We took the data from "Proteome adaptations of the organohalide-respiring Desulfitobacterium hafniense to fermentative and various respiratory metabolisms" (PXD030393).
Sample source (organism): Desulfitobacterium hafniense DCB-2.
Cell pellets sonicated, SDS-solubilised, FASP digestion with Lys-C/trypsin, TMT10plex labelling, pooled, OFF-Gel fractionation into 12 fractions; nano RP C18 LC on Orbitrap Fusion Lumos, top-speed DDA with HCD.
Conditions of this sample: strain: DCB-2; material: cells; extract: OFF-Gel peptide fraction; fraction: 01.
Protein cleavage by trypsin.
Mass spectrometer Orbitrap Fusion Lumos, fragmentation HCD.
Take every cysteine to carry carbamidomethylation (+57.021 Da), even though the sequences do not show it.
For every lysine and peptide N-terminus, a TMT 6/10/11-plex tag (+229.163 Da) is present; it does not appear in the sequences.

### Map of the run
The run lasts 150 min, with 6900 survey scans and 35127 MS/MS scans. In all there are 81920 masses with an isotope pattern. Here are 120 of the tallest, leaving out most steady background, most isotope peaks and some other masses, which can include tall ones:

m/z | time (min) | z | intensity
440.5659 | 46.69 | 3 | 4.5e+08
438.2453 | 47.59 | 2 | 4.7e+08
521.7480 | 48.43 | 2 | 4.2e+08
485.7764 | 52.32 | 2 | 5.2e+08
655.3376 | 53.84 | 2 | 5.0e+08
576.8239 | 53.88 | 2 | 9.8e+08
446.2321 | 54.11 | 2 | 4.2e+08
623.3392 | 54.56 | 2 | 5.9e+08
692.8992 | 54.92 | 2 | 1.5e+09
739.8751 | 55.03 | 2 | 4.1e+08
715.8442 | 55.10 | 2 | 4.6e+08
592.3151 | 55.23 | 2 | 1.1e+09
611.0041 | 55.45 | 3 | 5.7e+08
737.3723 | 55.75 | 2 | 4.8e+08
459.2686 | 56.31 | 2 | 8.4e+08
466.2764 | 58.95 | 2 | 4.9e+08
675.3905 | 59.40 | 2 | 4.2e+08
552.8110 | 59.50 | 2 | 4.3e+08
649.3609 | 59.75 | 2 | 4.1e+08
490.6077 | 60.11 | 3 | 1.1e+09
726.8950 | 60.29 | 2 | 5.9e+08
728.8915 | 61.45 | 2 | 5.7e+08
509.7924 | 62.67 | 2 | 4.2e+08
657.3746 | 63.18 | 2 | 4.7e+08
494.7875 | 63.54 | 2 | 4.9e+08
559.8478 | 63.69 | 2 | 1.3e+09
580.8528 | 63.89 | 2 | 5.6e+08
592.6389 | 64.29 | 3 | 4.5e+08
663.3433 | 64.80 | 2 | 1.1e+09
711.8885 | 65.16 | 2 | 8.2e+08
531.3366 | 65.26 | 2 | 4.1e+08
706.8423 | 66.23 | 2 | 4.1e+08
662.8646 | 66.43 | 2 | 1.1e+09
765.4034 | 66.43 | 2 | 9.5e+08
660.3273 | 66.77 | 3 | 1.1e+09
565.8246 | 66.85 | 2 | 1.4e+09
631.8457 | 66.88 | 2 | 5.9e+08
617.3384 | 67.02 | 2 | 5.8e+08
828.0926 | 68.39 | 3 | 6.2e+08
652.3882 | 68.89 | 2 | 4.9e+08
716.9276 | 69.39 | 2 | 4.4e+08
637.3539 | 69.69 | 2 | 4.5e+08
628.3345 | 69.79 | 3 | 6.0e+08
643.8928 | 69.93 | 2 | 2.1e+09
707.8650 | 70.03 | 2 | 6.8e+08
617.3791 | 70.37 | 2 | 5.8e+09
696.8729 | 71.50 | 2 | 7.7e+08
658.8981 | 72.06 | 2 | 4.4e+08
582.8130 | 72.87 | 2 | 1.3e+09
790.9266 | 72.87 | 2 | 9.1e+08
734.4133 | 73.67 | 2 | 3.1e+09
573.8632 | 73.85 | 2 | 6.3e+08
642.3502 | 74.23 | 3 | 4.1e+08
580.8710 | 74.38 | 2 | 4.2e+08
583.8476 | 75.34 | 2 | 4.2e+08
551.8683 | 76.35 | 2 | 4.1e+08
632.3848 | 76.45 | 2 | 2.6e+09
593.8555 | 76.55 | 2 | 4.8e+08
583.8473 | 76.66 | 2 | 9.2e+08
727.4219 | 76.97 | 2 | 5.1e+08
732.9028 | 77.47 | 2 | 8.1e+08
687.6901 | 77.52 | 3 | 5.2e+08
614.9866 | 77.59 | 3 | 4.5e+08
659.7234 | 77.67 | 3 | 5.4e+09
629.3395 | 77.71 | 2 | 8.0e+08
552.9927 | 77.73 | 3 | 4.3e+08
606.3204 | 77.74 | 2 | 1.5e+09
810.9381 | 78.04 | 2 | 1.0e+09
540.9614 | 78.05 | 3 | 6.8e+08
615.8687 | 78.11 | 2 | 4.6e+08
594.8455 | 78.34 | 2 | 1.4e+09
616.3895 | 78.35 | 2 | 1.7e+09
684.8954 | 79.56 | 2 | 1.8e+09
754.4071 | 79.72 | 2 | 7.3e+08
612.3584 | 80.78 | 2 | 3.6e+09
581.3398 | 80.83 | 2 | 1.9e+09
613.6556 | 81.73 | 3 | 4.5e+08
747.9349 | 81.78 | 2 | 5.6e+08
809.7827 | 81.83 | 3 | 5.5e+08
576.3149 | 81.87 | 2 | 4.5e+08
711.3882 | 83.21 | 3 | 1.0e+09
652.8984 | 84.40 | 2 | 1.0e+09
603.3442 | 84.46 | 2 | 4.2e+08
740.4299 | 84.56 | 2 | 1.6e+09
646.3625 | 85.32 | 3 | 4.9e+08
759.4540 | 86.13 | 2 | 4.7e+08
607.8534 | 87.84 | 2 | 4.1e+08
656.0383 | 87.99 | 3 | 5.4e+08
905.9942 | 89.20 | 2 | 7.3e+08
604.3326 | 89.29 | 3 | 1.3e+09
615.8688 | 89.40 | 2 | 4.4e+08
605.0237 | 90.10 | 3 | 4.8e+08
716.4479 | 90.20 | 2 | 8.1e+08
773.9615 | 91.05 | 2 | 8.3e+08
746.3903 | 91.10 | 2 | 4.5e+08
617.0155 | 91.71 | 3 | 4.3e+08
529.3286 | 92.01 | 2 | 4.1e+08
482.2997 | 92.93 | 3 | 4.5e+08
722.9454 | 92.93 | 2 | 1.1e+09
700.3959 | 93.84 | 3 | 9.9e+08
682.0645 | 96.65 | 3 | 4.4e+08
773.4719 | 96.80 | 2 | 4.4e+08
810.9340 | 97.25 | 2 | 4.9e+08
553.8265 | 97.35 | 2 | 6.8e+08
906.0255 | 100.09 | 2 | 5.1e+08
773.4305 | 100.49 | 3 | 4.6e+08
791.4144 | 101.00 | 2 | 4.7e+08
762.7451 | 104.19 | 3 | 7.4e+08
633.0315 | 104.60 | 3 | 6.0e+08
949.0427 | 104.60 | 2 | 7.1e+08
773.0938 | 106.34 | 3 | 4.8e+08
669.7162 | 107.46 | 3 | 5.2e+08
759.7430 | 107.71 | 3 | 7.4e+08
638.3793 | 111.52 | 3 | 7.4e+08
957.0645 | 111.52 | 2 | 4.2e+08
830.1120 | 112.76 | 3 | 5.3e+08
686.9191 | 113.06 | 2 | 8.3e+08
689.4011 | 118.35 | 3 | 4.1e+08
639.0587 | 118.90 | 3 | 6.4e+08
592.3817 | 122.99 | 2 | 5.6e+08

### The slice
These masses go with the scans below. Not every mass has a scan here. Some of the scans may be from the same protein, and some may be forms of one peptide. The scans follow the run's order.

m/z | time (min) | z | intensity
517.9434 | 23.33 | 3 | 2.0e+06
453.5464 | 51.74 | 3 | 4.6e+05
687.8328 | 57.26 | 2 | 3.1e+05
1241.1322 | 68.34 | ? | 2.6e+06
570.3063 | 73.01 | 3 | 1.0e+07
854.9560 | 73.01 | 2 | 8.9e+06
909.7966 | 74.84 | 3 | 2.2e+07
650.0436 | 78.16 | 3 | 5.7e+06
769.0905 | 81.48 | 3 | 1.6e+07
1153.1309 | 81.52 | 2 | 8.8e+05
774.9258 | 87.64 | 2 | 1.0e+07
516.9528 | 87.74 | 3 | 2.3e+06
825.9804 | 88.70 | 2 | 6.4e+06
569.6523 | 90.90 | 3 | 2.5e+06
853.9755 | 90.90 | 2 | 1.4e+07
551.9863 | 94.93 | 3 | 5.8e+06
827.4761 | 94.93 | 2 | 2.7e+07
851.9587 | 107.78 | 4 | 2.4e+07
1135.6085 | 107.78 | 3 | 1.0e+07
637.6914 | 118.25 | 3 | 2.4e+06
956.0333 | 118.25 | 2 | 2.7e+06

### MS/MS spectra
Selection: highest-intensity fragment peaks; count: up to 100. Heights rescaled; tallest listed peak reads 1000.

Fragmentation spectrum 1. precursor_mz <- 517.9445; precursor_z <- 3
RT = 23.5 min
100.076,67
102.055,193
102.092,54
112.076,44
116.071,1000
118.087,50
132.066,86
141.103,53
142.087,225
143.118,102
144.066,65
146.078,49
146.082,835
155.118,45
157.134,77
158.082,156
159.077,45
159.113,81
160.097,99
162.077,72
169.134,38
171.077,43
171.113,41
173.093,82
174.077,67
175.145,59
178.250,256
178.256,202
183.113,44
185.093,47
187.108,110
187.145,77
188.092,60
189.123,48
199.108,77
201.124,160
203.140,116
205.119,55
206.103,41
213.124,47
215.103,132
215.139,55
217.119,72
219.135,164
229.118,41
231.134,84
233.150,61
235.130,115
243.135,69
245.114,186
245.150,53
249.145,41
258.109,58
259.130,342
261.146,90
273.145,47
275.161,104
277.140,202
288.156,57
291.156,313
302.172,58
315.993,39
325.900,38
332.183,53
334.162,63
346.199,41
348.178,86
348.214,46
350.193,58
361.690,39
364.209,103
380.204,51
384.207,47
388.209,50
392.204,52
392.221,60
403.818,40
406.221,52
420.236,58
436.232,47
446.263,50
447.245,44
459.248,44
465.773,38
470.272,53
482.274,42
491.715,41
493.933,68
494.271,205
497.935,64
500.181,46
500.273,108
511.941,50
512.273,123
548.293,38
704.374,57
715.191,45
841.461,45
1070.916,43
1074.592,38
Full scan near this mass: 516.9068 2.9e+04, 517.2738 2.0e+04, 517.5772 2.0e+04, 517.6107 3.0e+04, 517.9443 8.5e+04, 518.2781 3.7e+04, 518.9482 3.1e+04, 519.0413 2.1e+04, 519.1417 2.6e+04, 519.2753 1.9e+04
Ions assigned: no assignments
Suggested sequence: no confident match

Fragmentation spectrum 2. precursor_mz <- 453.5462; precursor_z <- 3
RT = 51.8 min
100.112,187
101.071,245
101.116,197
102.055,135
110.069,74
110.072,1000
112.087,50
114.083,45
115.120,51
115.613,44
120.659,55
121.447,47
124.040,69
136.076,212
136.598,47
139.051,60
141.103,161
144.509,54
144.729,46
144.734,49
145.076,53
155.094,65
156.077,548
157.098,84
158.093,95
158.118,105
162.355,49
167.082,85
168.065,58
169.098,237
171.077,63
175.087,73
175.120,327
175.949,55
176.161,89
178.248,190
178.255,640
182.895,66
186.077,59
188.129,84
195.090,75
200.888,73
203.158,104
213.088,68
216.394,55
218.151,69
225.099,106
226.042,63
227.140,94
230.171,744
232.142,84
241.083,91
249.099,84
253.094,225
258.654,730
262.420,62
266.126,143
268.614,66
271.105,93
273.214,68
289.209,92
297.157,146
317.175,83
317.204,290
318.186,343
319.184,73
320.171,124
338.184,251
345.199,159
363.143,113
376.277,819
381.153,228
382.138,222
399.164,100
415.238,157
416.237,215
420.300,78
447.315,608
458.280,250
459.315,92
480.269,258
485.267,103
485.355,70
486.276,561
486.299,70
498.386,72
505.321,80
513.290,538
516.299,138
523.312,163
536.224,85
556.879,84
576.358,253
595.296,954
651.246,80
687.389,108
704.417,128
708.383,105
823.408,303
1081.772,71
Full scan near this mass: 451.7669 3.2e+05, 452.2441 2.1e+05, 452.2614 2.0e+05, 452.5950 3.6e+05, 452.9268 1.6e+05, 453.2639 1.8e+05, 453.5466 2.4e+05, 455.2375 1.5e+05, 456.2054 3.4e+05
Ions assigned: 156.077 = y1 +H, 271.105 = y2 +D, 399.164 = y3 +Q, 536.224 = y4 +H, 268.614 = y4²⁺, 651.246 = y5 +D, 317.204 = b1 +S, 480.269 = b2 +Y, 595.296 = b3 +D, 708.383 = b4 +L, 823.408 = b5 +D, 253.094 = y2-H2O, 381.153 = y3-H2O, 382.138 = y3-NH3, 289.209 = a1, 101.071 = immonium Q, 110.072 = immonium H, 136.076 = immonium Y, 230.171 = whole tag
Suggested sequence: SYDLDHQDH, probability 99%

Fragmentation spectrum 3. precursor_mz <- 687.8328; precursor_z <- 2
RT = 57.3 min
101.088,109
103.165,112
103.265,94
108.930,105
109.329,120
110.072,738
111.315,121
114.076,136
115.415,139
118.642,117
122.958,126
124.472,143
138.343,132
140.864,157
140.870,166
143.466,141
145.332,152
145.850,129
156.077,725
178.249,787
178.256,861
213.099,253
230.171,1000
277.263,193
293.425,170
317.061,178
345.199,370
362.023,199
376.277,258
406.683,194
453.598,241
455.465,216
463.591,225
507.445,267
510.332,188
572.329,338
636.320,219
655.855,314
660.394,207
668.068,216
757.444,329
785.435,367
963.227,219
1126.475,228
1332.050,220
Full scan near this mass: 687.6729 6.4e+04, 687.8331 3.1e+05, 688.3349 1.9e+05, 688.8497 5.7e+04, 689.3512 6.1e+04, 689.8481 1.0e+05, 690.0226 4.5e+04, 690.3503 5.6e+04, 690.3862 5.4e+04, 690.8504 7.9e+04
Ions assigned: 156.077 = y1 +H, 213.099 = y2 +G, 345.199 = b1 +D, 572.329 = b3 +LN, 785.435 = b5 +NV, 757.444 = a5, 110.072 = immonium H, 230.171 = whole tag
Suggested sequence: DLNNVM[Oxidation]ETGH, probability 99%

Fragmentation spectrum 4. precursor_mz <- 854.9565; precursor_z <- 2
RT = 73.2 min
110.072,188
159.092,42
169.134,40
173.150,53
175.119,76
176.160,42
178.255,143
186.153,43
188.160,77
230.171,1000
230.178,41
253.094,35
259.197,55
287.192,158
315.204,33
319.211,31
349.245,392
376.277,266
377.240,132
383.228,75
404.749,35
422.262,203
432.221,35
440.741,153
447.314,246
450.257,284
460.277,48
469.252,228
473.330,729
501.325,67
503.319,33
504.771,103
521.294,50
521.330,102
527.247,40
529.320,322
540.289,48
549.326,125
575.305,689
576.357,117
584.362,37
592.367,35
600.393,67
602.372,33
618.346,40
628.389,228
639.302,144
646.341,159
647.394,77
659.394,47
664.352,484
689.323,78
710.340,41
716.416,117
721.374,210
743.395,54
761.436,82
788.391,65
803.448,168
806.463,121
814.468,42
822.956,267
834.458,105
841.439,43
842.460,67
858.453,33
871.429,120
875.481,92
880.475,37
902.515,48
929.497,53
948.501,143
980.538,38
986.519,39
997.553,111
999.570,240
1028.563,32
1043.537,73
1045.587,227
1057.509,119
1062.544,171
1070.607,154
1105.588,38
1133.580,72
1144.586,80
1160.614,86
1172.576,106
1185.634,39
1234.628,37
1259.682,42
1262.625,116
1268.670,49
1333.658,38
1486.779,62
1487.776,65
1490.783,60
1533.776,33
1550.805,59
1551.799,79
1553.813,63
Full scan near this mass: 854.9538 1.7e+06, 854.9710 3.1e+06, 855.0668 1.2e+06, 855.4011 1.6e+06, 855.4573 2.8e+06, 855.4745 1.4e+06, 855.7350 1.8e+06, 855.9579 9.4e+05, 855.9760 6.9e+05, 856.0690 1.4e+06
Ions assigned: 376.277 = y1 +K, 473.330 = y2 +P, 602.372 = y3 +E, 659.394 = y4 +G, 716.416 = y5 +G, 803.448 = y6 +S, 902.515 = y7 +V, 999.570 = y8 +P, 1070.607 = y9 +A, 1185.634 = y10 +D, 377.240 = b1 +F, 639.302 = b3 +M[Oxidation]D, 710.340 = b4 +A, 584.362 = y3-H2O, 1268.670 = y11-CH4SO, 460.277 = b2-CH4SO, 575.305 = b3-CH4SO, 646.341 = b4-CH4SO, 743.395 = b5-CH4SO, 842.460 = b6-CH4SO, 929.497 = b7-CH4SO, 986.519 = b8-CH4SO, 1043.537 = b9-CH4SO, 1172.576 = b10-CH4SO, 349.245 = a1, 822.956 = precursor-CH4SO²⁺, 527.247 = internal-PVSGGE, 230.171 = whole tag
Suggested sequence: FM[Oxidation]DAPVSGGEPK, probability 99%
Looks chimeric with: GYVDGLNNAEAK (2+, m/z 854.97): 447.314 = y2, 450.257 = b2, 549.326 = b3, 576.357 = y3, 647.394 = y4, 664.352 = b4, 721.374 = b5, 761.436 = y5, 834.458 = b6, 875.481 = y6, 948.501 = b7, 1045.587 = y8, 1062.544 = b8, 1133.580 = b9, 1160.614 = y9, 1259.682 = y10, 1262.625 = b10, 1333.658 = b11

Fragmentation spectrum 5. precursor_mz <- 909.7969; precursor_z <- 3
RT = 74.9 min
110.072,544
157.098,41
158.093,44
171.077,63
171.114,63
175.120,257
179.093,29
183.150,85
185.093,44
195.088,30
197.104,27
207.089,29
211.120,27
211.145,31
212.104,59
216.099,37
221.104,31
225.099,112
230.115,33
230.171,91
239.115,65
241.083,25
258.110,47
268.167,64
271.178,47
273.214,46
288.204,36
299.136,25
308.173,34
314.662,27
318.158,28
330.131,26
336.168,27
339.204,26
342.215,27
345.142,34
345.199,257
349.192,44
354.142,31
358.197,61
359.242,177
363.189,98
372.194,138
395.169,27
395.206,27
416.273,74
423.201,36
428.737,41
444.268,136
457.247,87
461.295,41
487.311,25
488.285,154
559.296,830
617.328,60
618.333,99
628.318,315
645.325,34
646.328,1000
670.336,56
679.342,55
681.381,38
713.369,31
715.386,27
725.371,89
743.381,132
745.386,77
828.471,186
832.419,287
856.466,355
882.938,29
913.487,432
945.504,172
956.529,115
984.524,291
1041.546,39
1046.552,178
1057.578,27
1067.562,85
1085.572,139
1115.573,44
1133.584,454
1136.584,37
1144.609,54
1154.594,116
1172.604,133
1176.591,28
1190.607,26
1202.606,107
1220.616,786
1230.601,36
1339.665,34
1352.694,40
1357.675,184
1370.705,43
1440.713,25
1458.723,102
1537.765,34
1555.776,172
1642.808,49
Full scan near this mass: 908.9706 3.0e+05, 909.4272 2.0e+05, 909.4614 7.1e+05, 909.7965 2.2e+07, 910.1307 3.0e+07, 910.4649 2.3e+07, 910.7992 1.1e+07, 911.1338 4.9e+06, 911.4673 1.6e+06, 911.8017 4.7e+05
Ions assigned: 175.120 = y1 +R, 288.204 = y2 +L, 359.242 = y3 +A, 488.285 = y4 +E, 617.328 = y5 +E, 745.386 = y6 +Q, 832.419 = y7 +S, 945.504 = y8 +L, 1046.552 = y9 +T, 1133.584 = y10 +S, 1220.616 = y11 +S, 1357.675 = y12 +H, 679.342 = y12²⁺, 1458.723 = y13 +T, 1555.776 = y14 +P, 1642.808 = y15 +S, 345.199 = b1 +D, 444.268 = b2 +V, 559.296 = b3 +D, 646.328 = b4 +S, 743.381 = b5 +P, 856.466 = b6 +I, 913.487 = b7 +G, 984.524 = b8 +A, 1085.572 = b9 +T, 1172.604 = b10 +S, 1370.705 = b12 +PT, 158.093 = y1-NH3, 271.178 = y2-NH3, 342.215 = y3-NH3, 1115.573 = y10-H2O, 1202.606 = y11-H2O, 1339.665 = y12-H2O, 670.336 = y12-H2O²⁺, 1440.713 = y13-H2O, 1537.765 = y14-H2O, 628.318 = b4-H2O, 725.371 = b5-H2O, 1067.562 = b9-H2O, 1154.594 = b10-H2O, 1352.694 = b12-H2O, 882.938 = b16-H2O²⁺, 416.273 = a2, 618.333 = a4, 715.386 = a5, 828.471 = a6, 956.529 = a8, 1057.578 = a9, 1144.609 = a10, 157.098 = internal-SP-CO, 171.114 = internal-IG, 183.150 = internal-PI-CO, 185.093 = internal-SP, 197.104 = internal-HS-CO, 207.089 = internal-HS-H2O, 211.120 = internal-TH-CO, 211.145 = internal-PI, 212.104 = internal-GAT-H2O, 216.099 = internal-SQ, 221.104 = internal-TH-H2O, 225.099 = internal-HS, 230.115 = internal-GAT, 239.115 = internal-TH, 258.110 = internal-QE, 268.167 = internal-PIG, 318.158 = internal-PTH-H2O, 330.131 = internal-EEA, 336.168 = internal-PTH, 339.204 = internal-PIGA, 345.142 = internal-SQE, 423.201 = internal-SPTH, 110.072 = immonium H, 230.171 = whole tag
Suggested sequence: DVDSPIGATSPTHSSTLSQEEALR, probability 99%

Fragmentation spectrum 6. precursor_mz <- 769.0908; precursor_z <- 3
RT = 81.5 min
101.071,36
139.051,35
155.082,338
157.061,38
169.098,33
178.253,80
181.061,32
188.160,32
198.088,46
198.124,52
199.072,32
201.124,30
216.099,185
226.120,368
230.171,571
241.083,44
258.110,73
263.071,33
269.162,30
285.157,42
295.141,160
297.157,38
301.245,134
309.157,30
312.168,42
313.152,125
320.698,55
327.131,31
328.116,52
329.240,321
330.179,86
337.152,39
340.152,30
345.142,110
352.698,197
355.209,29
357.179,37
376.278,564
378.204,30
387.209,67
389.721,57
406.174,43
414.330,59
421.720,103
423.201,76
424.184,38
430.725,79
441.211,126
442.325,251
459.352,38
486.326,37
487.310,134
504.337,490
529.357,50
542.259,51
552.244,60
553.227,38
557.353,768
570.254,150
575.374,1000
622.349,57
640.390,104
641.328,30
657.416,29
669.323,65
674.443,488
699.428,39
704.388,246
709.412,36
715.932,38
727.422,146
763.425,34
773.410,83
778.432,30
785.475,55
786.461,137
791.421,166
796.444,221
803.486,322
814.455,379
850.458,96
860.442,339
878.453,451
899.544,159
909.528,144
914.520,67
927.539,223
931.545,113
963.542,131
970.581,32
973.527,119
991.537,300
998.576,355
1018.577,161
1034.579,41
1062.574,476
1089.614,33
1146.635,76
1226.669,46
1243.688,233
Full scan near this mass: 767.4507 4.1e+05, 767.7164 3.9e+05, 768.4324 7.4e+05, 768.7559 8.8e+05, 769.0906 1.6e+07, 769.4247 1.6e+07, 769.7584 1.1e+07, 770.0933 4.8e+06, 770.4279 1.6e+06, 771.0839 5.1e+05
Ions assigned: 376.278 = y1 +K, 504.337 = y2 +Q, 575.374 = y3 +A, 674.443 = y4 +V, 803.486 = y5 +E, 931.545 = y6 +Q, 1018.577 = y7 +S, 1089.614 = y8 +A, 1146.635 = y9 +G, 1243.688 = y10 +P, 622.349 = y10²⁺, 329.240 = b1 +V, 442.325 = b2 +I, 557.353 = b3 +D, 704.388 = b4 +M[Oxidation], 791.421 = b5 +S, 878.453 = b6 +S, 991.537 = b7 +I, 1062.574 = b8 +A, 486.326 = y2-H2O, 487.310 = y2-NH3, 657.416 = y4-NH3, 785.475 = y5-H2O, 786.461 = y5-NH3, 914.520 = y6-NH3, 1226.669 = y10-NH3, 640.390 = b4-CH4SO, 727.422 = b5-CH4SO, 773.410 = b5-H2O, 814.455 = b6-CH4SO, 860.442 = b6-H2O, 927.539 = b7-CH4SO, 973.527 = b7-H2O, 998.576 = b8-CH4SO, 301.245 = a1, 414.330 = a2, 529.357 = a3, 763.425 = a5, 850.458 = a6, 963.542 = a7, 1034.579 = a8, 155.082 = internal-PG, 169.098 = internal-AP, 198.088 = internal-SQ-H2O, 201.124 = internal-SI, 216.099 = internal-SQ, 226.120 = internal-APG, 258.110 = internal-QE, 263.071 = internal-DM[Oxidation], 297.157 = internal-APGA, 313.152 = internal-PGAS, 327.131 = internal-SQE-H2O, 345.142 = internal-SQE, 357.179 = internal-QEV, 441.211 = internal-PGASQ, 570.254 = internal-PGASQE, 101.071 = immonium Q, 230.171 = whole tag
Suggested sequence: VIDM[Oxidation]SSIAPGASQEVAQK, probability 99%

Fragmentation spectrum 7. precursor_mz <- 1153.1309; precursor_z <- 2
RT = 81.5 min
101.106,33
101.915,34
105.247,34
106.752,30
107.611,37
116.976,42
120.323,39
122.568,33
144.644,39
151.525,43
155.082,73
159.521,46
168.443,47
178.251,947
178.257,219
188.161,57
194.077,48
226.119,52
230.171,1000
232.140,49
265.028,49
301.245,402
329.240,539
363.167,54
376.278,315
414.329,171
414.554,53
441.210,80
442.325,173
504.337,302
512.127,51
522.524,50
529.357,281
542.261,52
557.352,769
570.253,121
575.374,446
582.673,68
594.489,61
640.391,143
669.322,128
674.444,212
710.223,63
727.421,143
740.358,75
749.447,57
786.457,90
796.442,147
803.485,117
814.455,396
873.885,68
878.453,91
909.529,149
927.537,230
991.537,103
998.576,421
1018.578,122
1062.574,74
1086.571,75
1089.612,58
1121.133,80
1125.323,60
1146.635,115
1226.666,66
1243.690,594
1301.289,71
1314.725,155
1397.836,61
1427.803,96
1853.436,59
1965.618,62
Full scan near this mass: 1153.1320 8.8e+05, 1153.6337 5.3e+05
Same neutral mass as scan 6, in a different charge state and at about the same time. Shared peaks include scan 6's y2, y3, y4, y5, y7, y8, y9 and y10.
Ions assigned: 376.278 = y1 +K, 504.337 = y2 +Q, 575.374 = y3 +A, 674.444 = y4 +V, 803.485 = y5 +E, 1018.578 = y7 +SQ, 1089.612 = y8 +A, 1146.635 = y9 +G, 1243.690 = y10 +P, 1314.725 = y11 +A, 1427.803 = y12 +I, 329.240 = b1 +V, 442.325 = b2 +I, 557.352 = b3 +D, 878.453 = b6 +M[Oxidation]SS, 991.537 = b7 +I, 1062.574 = b8 +A, 786.457 = y5-NH3, 1226.666 = y10-NH3, 640.391 = b4-CH4SO, 727.421 = b5-CH4SO, 814.455 = b6-CH4SO, 927.537 = b7-CH4SO, 998.576 = b8-CH4SO, 301.245 = a1, 414.329 = a2, 529.357 = a3, 1121.133 = precursor-CH4SO²⁺, 155.082 = internal-PG, 226.119 = internal-APG, 441.210 = internal-PGASQ, 570.253 = internal-PGASQE, 230.171 = whole tag
Suggested sequence: VIDM[Oxidation]SSIAPGASQEVAQK, probability 99%

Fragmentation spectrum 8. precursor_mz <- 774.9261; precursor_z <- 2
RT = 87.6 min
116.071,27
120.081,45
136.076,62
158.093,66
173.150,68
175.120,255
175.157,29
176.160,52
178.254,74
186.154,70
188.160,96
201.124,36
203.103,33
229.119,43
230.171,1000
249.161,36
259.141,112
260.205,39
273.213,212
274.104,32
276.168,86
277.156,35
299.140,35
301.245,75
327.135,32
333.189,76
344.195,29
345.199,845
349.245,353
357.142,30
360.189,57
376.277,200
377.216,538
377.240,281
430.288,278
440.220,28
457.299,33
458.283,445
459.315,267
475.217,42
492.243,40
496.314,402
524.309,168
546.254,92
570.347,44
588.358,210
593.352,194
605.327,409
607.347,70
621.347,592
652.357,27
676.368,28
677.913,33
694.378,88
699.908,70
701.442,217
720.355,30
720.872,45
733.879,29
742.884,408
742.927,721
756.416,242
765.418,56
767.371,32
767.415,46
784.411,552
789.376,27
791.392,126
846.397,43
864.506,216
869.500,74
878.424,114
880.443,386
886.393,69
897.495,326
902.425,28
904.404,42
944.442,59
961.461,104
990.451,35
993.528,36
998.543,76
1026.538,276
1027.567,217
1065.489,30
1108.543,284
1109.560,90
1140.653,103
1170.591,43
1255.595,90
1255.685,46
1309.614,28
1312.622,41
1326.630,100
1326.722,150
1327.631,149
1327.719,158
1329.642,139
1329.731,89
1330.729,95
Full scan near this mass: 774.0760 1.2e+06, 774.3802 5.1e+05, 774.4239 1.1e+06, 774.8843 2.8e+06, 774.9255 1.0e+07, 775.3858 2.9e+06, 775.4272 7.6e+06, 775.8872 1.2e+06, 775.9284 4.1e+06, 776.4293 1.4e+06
Ions assigned: 376.277 = y1 +K, 652.357 = y3 +EM[Oxidation], 345.199 = b1 +D, 458.283 = b2 +I, 621.347 = b3 +Y, 784.411 = b4 +Y, 897.495 = b5 +L, 1026.538 = b6 +E, 459.315 = y2-CH4SO, 588.358 = y3-CH4SO, 701.442 = y4-CH4SO, 864.506 = y5-CH4SO, 1027.567 = y6-CH4SO, 1140.653 = y7-CH4SO, 430.288 = a2, 593.352 = a3, 756.416 = a4, 869.500 = a5, 998.543 = a6, 742.927 = precursor-CH4SO²⁺, 440.220 = internal-IYY, 136.076 = immonium Y, 230.171 = whole tag
Suggested sequence: DIYYLEM[Oxidation]K, probability 99%
Looks chimeric with: FFM[Oxidation]SADLDTTR (2+, m/z 774.88): 175.120 = y1, 276.168 = y2, 377.216 = y3, 492.243 = y4, 524.309 = b2, 605.327 = y5, 720.355 = y6, 791.392 = y7, 878.424 = y8, 944.442 = b6

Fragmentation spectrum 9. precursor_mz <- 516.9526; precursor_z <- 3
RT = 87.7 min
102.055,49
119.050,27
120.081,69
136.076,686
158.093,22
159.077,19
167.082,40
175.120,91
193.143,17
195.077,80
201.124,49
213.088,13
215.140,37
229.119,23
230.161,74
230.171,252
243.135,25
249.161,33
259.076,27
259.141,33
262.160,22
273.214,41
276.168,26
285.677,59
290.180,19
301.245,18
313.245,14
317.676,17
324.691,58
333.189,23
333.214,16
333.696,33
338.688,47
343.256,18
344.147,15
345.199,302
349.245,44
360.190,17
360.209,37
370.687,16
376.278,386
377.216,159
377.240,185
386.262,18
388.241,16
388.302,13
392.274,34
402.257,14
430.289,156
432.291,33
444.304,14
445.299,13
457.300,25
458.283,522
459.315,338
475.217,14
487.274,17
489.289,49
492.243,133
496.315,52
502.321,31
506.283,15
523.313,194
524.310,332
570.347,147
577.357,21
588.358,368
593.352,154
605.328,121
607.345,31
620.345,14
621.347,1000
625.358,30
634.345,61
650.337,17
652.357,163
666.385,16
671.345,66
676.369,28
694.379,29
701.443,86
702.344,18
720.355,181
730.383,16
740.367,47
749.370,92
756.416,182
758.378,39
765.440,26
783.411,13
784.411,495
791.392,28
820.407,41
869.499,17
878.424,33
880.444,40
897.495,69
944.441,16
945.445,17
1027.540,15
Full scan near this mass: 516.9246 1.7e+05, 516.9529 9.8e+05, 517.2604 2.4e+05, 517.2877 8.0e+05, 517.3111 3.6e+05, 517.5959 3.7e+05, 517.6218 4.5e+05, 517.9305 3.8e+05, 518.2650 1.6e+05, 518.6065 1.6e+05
The same neutral mass as scan 8, at another charge and at about the same time. Recurring here: scan 8's b1, b2, b3, b4, b5, y1 and y3.
Ions assigned: 376.278 = y1 +K, 523.313 = y2 +M[Oxidation], 262.160 = y2²⁺, 652.357 = y3 +E, 765.440 = y4 +L, 345.199 = b1 +D, 458.283 = b2 +I, 621.347 = b3 +Y, 784.411 = b4 +Y, 897.495 = b5 +L, 459.315 = y2-CH4SO, 506.283 = y2-NH3, 230.161 = y2-CH4SO²⁺, 588.358 = y3-CH4SO, 634.345 = y3-H2O, 317.676 = y3-H2O²⁺, 701.443 = y4-CH4SO, 430.289 = a2, 593.352 = a3, 756.416 = a4, 869.499 = a5, 215.140 = internal-LE-CO, 243.135 = internal-LE, 102.055 = immonium E, 136.076 = immonium Y, 230.171 = whole tag
Suggested sequence: DIYYLEM[Oxidation]K, probability 99%

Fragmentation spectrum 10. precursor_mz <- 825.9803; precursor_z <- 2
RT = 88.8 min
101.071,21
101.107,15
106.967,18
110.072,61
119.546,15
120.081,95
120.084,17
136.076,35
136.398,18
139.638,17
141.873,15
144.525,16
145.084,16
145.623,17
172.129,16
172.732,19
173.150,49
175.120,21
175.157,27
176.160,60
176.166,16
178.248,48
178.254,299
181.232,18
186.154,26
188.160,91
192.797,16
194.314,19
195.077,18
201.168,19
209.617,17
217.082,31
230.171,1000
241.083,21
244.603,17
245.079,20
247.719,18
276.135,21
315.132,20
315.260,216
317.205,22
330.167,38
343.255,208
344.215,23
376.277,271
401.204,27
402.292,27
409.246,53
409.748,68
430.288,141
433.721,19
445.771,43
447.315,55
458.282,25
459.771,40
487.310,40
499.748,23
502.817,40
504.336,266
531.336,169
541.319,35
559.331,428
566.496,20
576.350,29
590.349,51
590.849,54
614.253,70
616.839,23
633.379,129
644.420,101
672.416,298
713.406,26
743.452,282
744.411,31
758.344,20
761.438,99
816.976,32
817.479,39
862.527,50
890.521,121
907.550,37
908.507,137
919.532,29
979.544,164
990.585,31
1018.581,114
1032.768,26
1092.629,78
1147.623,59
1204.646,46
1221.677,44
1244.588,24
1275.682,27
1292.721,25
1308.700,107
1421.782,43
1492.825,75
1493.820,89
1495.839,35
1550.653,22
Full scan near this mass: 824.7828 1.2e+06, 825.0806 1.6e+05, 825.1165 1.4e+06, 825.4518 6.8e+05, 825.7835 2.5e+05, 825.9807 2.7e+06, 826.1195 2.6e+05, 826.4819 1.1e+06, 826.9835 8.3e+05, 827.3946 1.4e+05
Ions assigned: 376.277 = y1 +K, 447.315 = y2 +A, 504.336 = y3 +G, 633.379 = y4 +E, 761.438 = y5 +Q, 908.507 = y6 +F, 979.544 = y7 +A, 1092.629 = y8 +I, 1221.677 = y9 +E, 1308.700 = y10 +S, 343.255 = b1 +I, 430.288 = b2 +S, 559.331 = b3 +E, 672.416 = b4 +I, 743.452 = b5 +A, 890.521 = b6 +F, 1018.581 = b7 +Q, 1147.623 = b8 +E, 1204.646 = b9 +G, 1275.682 = b10 +A, 487.310 = y3-NH3, 744.411 = y5-NH3, 541.319 = b3-H2O, 315.260 = a1, 402.292 = a2, 531.336 = a3, 644.420 = a4, 862.527 = a6, 990.585 = a7, 816.976 = precursor-H2O²⁺, 217.082 = internal-SE, 276.135 = internal-FQ, 315.132 = internal-QEG, 330.167 = internal-SEI, 401.204 = internal-SEIA, 101.071 = immonium Q, 120.081 = immonium F, 230.171 = whole tag, 817.479 = precursor-H2O²⁺ M+1
Suggested sequence: ISEIAFQEGAK, probability 99%

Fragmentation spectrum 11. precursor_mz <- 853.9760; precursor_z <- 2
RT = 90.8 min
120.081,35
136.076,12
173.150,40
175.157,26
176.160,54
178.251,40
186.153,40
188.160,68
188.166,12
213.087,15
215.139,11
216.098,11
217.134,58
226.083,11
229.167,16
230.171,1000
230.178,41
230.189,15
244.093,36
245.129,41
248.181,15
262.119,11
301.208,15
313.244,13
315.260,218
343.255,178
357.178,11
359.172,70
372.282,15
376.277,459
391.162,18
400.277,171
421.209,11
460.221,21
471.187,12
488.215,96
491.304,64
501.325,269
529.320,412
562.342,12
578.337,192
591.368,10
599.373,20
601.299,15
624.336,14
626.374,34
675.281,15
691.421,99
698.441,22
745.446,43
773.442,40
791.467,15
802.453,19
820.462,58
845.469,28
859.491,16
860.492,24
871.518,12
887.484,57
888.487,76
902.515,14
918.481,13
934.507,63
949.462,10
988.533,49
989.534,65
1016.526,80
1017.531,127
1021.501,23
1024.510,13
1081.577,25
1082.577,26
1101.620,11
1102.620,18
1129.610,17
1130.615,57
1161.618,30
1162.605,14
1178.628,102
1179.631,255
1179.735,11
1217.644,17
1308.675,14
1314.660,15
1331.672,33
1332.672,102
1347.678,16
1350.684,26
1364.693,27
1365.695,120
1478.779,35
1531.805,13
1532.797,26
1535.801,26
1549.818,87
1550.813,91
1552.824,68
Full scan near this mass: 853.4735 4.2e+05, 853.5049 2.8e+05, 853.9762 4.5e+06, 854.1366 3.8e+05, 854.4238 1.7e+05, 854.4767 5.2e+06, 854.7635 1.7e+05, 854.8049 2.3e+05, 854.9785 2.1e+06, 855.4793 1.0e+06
Ions assigned: 376.277 = y1 +K, 491.304 = y2 +D, 578.337 = y3 +S, 691.421 = y4 +I, 820.462 = y5 +E, 934.507 = y6 +N, 1081.577 = y7 +F, 1178.628 = y8 +P, 1364.693 = y10 +GE, 343.255 = b1 +I, 400.277 = b2 +G, 529.320 = b3 +E, 626.374 = b4 +P, 773.442 = b5 +F, 887.484 = b6 +N, 1016.526 = b7 +E, 1129.610 = b8 +I, 1331.672 = b10 +SD, 802.453 = y5-H2O, 1347.678 = y10-NH3, 315.260 = a1, 372.282 = a2, 501.325 = a3, 745.446 = a5, 859.491 = a6, 988.533 = a7, 1101.620 = a8, 845.469 = precursor-NH3²⁺, 216.098 = internal-NE-CO, 217.134 = internal-PF-CO, 226.083 = internal-NE-H2O, 244.093 = internal-NE, 245.129 = internal-PF, 262.119 = internal-FN, 357.178 = internal-NEI, 359.172 = internal-PFN, 391.162 = internal-FNE, 488.215 = internal-EPFN, 601.299 = internal-PFNEI, 120.081 = immonium F, 230.171 = whole tag, 1082.577 = y7 M+1
Suggested sequence: IGEPFNEISDK, probability 99%

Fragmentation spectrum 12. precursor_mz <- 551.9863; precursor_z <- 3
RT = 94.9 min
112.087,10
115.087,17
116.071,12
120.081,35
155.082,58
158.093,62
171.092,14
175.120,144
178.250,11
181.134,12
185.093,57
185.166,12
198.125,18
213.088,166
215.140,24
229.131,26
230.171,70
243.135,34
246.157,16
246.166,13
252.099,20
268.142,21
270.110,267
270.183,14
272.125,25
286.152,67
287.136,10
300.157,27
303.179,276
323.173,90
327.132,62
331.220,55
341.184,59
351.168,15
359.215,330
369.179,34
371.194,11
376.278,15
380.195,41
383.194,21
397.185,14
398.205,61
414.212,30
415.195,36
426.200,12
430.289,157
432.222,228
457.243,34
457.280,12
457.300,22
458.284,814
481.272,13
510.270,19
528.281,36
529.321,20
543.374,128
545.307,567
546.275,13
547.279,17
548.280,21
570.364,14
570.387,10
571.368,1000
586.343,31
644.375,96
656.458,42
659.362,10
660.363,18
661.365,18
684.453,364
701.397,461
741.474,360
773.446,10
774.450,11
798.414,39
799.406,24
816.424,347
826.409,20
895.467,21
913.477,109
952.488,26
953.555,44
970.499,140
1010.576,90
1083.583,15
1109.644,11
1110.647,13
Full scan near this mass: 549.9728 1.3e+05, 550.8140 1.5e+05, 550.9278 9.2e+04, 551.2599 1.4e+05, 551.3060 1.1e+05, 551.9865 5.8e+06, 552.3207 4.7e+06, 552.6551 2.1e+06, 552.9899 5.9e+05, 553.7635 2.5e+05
Ions assigned: 175.120 = y1 +R, 246.157 = y2 +A, 303.179 = y3 +G, 432.222 = y4 +E, 545.307 = y5 +L, 644.375 = y6 +V, 701.397 = y7 +G, 816.424 = y8 +D, 913.477 = y9 +P, 457.243 = y9²⁺, 970.499 = y10 +G, 1083.583 = y11 +L, 359.215 = b1 +E, 458.284 = b2 +V, 571.368 = b3 +I, 684.453 = b4 +L, 741.474 = b5 +G, 953.555 = b7 +PD, 1010.576 = b8 +G, 1109.644 = b9 +V, 158.093 = y1-NH3, 229.131 = y2-NH3, 286.152 = y3-NH3, 414.212 = y4-H2O, 415.195 = y4-NH3, 528.281 = y5-NH3, 798.414 = y8-H2O, 895.467 = y9-H2O, 952.488 = y10-H2O, 331.220 = a1, 430.289 = a2, 543.374 = a3, 656.458 = a4, 155.082 = internal-GP, 185.093 = internal-PD-CO, 213.088 = internal-PD, 215.140 = internal-LE-CO, 243.135 = internal-LE, 270.110 = internal-GPD, 270.183 = internal-GVL, 272.125 = internal-DGV, 300.157 = internal-LEG, 327.132 = internal-GPDG, 369.179 = internal-PDGV, 371.194 = internal-LEGA, 383.194 = internal-LGPD, 112.087 = immonium R-NH3, 230.171 = whole tag, 1110.647 = b9 M+1
Suggested sequence: EVILGPDGVLEGAR, probability 99%

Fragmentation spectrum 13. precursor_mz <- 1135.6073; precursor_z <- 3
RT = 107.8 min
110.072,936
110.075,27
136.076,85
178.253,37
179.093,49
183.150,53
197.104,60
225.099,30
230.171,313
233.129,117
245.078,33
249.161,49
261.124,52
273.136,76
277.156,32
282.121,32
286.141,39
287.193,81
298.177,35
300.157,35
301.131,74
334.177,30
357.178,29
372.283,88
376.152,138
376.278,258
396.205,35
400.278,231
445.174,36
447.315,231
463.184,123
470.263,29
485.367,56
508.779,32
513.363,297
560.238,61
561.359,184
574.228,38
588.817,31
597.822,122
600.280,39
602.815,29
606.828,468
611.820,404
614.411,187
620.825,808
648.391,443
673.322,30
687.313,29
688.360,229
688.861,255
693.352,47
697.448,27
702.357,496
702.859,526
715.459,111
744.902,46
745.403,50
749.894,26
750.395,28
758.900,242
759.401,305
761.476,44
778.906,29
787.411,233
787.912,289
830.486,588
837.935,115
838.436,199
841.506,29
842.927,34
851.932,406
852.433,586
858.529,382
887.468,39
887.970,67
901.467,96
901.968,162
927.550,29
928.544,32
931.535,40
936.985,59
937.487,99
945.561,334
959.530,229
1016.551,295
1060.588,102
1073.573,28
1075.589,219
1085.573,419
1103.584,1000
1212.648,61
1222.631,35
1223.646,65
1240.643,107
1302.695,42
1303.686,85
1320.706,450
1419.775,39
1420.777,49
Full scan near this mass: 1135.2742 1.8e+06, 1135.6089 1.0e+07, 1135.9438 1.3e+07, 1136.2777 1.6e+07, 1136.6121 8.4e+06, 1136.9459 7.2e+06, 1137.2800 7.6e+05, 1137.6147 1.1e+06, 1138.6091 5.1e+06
Ions assigned: 376.278 = y1 +K, 447.315 = y2 +A, 561.359 = y3 +N, 648.391 = y4 +S, 761.476 = y5 +I, 858.529 = y6 +P, 945.561 = y7 +S, 1060.588 = y8 +D, 1223.646 = y9 +Y, 1320.706 = y10 +P, 1419.775 = y11 +V, 287.193 = b1 +G, 400.278 = b2 +L, 513.363 = b3 +I, 614.411 = b4 +T, 715.459 = b5 +T, 830.486 = b6 +D, 959.530 = b7 +E, 1016.551 = b8 +G, 1103.584 = b9 +S, 1240.643 = b10 +H, 620.825 = b10²⁺, 702.357 = b11²⁺ +Y, 758.900 = b12²⁺ +L, 787.411 = b13²⁺ +G, 851.932 = b14²⁺ +E, 901.467 = b15²⁺ +V, 936.985 = b16²⁺ +A, 841.506 = y6-NH3, 927.550 = y7-H2O, 1302.695 = y10-H2O, 1303.686 = y10-NH3, 697.448 = b5-H2O, 1085.573 = b9-H2O, 1222.631 = b10-H2O, 611.820 = b10-H2O²⁺, 693.352 = b11-H2O²⁺, 749.894 = b12-H2O²⁺, 842.927 = b14-H2O²⁺, 372.283 = a2, 485.367 = a3, 931.535 = a7, 1075.589 = a9, 1212.648 = a10, 197.104 = internal-SH-CO, 225.099 = internal-SH, 233.129 = internal-PY-CO, 245.078 = internal-DE, 249.161 = internal-YL-CO, 261.124 = internal-PY, 273.136 = internal-HY-CO, 277.156 = internal-YL, 282.121 = internal-GSH, 286.141 = internal-GEV, 298.177 = internal-SPI, 300.157 = internal-LGE, 301.131 = internal-HY, 334.177 = internal-YLG, 357.178 = internal-GEVA, 376.152 = internal-PYD, 463.184 = internal-PYDS, 560.238 = internal-PYDSP, 673.322 = internal-PYDSPI, 110.072 = immonium H, 136.076 = immonium Y, 230.171 = whole tag, 702.859 = b11²⁺ M+1, 750.395 = b12-H2O²⁺ M+1, 759.401 = b12²⁺ M+1, 787.912 = b13²⁺ M+1, 852.433 = b14²⁺ M+1, 901.968 = b15²⁺ M+1, 937.487 = b16²⁺ M+1, 1420.777 = y11 M+1
Suggested sequence: GLITTDEGSHYLGEVALVPYDSPISNAK, probability 99%

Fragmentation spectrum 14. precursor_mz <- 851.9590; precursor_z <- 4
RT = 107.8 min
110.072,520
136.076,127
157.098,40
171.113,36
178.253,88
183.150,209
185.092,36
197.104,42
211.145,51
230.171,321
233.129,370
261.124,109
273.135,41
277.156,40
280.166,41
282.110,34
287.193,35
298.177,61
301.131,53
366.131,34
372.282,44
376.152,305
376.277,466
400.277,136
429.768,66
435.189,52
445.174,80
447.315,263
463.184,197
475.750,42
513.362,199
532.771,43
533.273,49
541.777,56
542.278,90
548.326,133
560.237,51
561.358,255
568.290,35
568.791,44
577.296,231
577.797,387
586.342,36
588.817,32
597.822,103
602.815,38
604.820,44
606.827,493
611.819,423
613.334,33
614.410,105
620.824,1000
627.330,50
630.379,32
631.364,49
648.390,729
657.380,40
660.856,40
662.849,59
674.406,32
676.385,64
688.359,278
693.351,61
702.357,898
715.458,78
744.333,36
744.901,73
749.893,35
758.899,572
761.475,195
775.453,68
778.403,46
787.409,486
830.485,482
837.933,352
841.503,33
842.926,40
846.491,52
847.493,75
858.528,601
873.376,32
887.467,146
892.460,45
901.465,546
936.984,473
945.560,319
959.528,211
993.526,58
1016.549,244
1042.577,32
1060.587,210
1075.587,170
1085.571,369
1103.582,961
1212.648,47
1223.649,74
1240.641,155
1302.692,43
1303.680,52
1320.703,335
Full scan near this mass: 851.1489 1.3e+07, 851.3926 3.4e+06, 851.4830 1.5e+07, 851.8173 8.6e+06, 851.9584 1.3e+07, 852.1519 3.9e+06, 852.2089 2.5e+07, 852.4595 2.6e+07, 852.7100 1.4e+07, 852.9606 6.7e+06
The same neutral mass as scan 13, at another charge and at about the same time. The peaks in common include scan 13's y3, y4, y5, y6, y7, y8, y9 and y10.
Ions assigned: 376.277 = y1 +K, 447.315 = y2 +A, 561.358 = y3 +N, 648.390 = y4 +S, 761.475 = y5 +I, 858.528 = y6 +P, 429.768 = y6²⁺, 945.560 = y7 +S, 1060.587 = y8 +D, 1223.649 = y9 +Y, 1320.703 = y10 +P, 660.856 = y10²⁺, 287.193 = b1 +G, 400.277 = b2 +L, 513.362 = b3 +I, 614.410 = b4 +T, 715.458 = b5 +T, 830.485 = b6 +D, 959.528 = b7 +E, 1016.549 = b8 +G, 1103.582 = b9 +S, 1240.641 = b10 +H, 620.824 = b10²⁺, 702.357 = b11²⁺ +Y, 758.899 = b12²⁺ +L, 787.409 = b13²⁺ +G, 901.465 = b15²⁺ +EV, 936.984 = b16²⁺ +A, 993.526 = b17²⁺ +L, 630.379 = y4-H2O, 631.364 = y4-NH3, 841.503 = y6-NH3, 1042.577 = y8-H2O, 1302.692 = y10-H2O, 1303.680 = y10-NH3, 1085.571 = b9-H2O, 611.819 = b10-H2O²⁺, 693.351 = b11-H2O²⁺, 749.893 = b12-H2O²⁺, 778.403 = b13-H2O²⁺, 842.926 = b14-H2O²⁺, 892.460 = b15-H2O²⁺, 372.282 = a2, 1075.587 = a9, 1212.648 = a10, 157.098 = internal-SP-CO, 171.113 = internal-LG, 183.150 = internal-PI-CO, 185.092 = internal-SP, 211.145 = internal-PI, 233.129 = internal-PY-CO, 261.124 = internal-PY, 273.135 = internal-HY-CO, 277.156 = internal-YL, 280.166 = internal-SPI-H2O, 298.177 = internal-SPI, 301.131 = internal-HY, 366.131 = internal-YDS, 376.152 = internal-PYD, 463.184 = internal-PYDS, 560.237 = internal-PYDSP, 110.072 = immonium H, 136.076 = immonium Y, 230.171 = whole tag
Suggested sequence: GLITTDEGSHYLGEVALVPYDSPISNAK, probability 99%

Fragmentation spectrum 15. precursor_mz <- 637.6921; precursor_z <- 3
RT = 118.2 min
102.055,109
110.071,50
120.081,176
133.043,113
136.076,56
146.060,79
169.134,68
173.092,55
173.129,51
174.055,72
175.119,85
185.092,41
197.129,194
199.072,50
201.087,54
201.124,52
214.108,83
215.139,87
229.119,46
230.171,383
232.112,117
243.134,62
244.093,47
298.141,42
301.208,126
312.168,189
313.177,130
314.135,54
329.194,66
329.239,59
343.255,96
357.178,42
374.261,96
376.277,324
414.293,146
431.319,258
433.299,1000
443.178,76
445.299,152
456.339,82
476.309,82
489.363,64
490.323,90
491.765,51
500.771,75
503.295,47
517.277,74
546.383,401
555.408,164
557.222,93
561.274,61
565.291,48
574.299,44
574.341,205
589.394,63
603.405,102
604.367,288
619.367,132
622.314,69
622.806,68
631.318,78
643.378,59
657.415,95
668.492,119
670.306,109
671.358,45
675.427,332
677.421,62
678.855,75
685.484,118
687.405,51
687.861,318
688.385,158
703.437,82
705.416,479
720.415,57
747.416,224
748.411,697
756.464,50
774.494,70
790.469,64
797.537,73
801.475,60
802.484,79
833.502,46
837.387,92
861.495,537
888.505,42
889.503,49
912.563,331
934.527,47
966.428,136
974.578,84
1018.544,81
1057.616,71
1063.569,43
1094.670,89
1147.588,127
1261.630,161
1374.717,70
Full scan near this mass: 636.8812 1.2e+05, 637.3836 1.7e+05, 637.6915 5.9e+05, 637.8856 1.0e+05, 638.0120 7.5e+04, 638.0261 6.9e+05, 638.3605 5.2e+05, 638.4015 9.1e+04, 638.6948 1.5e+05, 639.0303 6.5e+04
Ions assigned: 376.277 = y1 +K, 489.363 = y2 +L, 685.484 = y4 +PV, 561.274 = b3 +SED, 837.387 = b5 +FE, 966.428 = b6 +E, 102.055 = immonium E, 120.081 = immonium F, 230.171 = whole tag
Suggested sequence: SEDFEEFLPVLK, probability 90%

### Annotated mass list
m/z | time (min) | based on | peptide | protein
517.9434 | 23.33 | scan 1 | unknown | -
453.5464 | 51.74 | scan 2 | SYDLDHQDH | 2-hydroxy-3-oxopropionate reductase (B8G116)
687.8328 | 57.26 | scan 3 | DLNNVM[Oxidation]ETGH | 2-hydroxy-3-oxopropionate reductase (B8G116)
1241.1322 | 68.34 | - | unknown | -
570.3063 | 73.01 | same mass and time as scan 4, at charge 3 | FM[Oxidation]DAPVSGGEPK | 2-hydroxy-3-oxopropionate reductase (B8G116)
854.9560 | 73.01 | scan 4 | FM[Oxidation]DAPVSGGEPK | 2-hydroxy-3-oxopropionate reductase (B8G116)
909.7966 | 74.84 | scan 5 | DVDSPIGATSPTHSSTLSQEEALR | Prokaryotic membrane lipoprotein lipid attachment site profile (B8G0S2)
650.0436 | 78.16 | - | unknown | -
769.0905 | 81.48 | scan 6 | VIDM[Oxidation]SSIAPGASQEVAQK | 2-hydroxy-3-oxopropionate reductase (B8G116)
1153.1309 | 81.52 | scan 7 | VIDM[Oxidation]SSIAPGASQEVAQK | 2-hydroxy-3-oxopropionate reductase (B8G116)
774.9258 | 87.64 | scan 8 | DIYYLEM[Oxidation]K | Prokaryotic membrane lipoprotein lipid attachment site profile (B8G0S2)
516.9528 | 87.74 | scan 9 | DIYYLEM[Oxidation]K | Prokaryotic membrane lipoprotein lipid attachment site profile (B8G0S2)
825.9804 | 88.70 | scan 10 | ISEIAFQEGAK | Peptidase M29 aminopeptidase II (B8FYK2)
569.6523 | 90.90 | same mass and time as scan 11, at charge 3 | IGEPFNEISDK | Prokaryotic membrane lipoprotein lipid attachment site profile (B8G0S2)
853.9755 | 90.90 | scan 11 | IGEPFNEISDK | Prokaryotic membrane lipoprotein lipid attachment site profile (B8G0S2)
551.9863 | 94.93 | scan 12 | EVILGPDGVLEGAR | 2-hydroxy-3-oxopropionate reductase (B8G116)
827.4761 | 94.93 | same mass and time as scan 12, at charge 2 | EVILGPDGVLEGAR | 2-hydroxy-3-oxopropionate reductase (B8G116)
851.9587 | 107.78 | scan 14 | GLITTDEGSHYLGEVALVPYDSPISNAK | Peptidase M29 aminopeptidase II (B8FYK2)
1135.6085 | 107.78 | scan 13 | GLITTDEGSHYLGEVALVPYDSPISNAK | Peptidase M29 aminopeptidase II (B8FYK2)
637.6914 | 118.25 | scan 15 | SEDFEEFLPVLK | 2-hydroxy-3-oxopropionate reductase (B8G116)
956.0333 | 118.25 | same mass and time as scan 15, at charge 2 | SEDFEEFLPVLK | 2-hydroxy-3-oxopropionate reductase (B8G116)

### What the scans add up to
- Scans 2, 3, 4, 6, 7, 12 and 15: 6 peptides of 2-hydroxy-3-oxopropionate reductase (Dhaf_1173, B8G116). These scans cover residues 72-85, 90-107, 115-126, 140-151, 239-248 and 269-277 of its 296 residues.
- Scans 5, 8, 9 and 11: 3 peptides of Prokaryotic membrane lipoprotein lipid attachment site profile (Dhaf_0273, B8G0S2). These scans cover residues 24-47, 128-135 and 243-253 of its 301 residues.
- Scans 10, 13 and 14: 2 peptides of Peptidase M29 aminopeptidase II (Dhaf_2902, B8FYK2). These scans cover residues 41-51 and 302-329 of its 409 residues.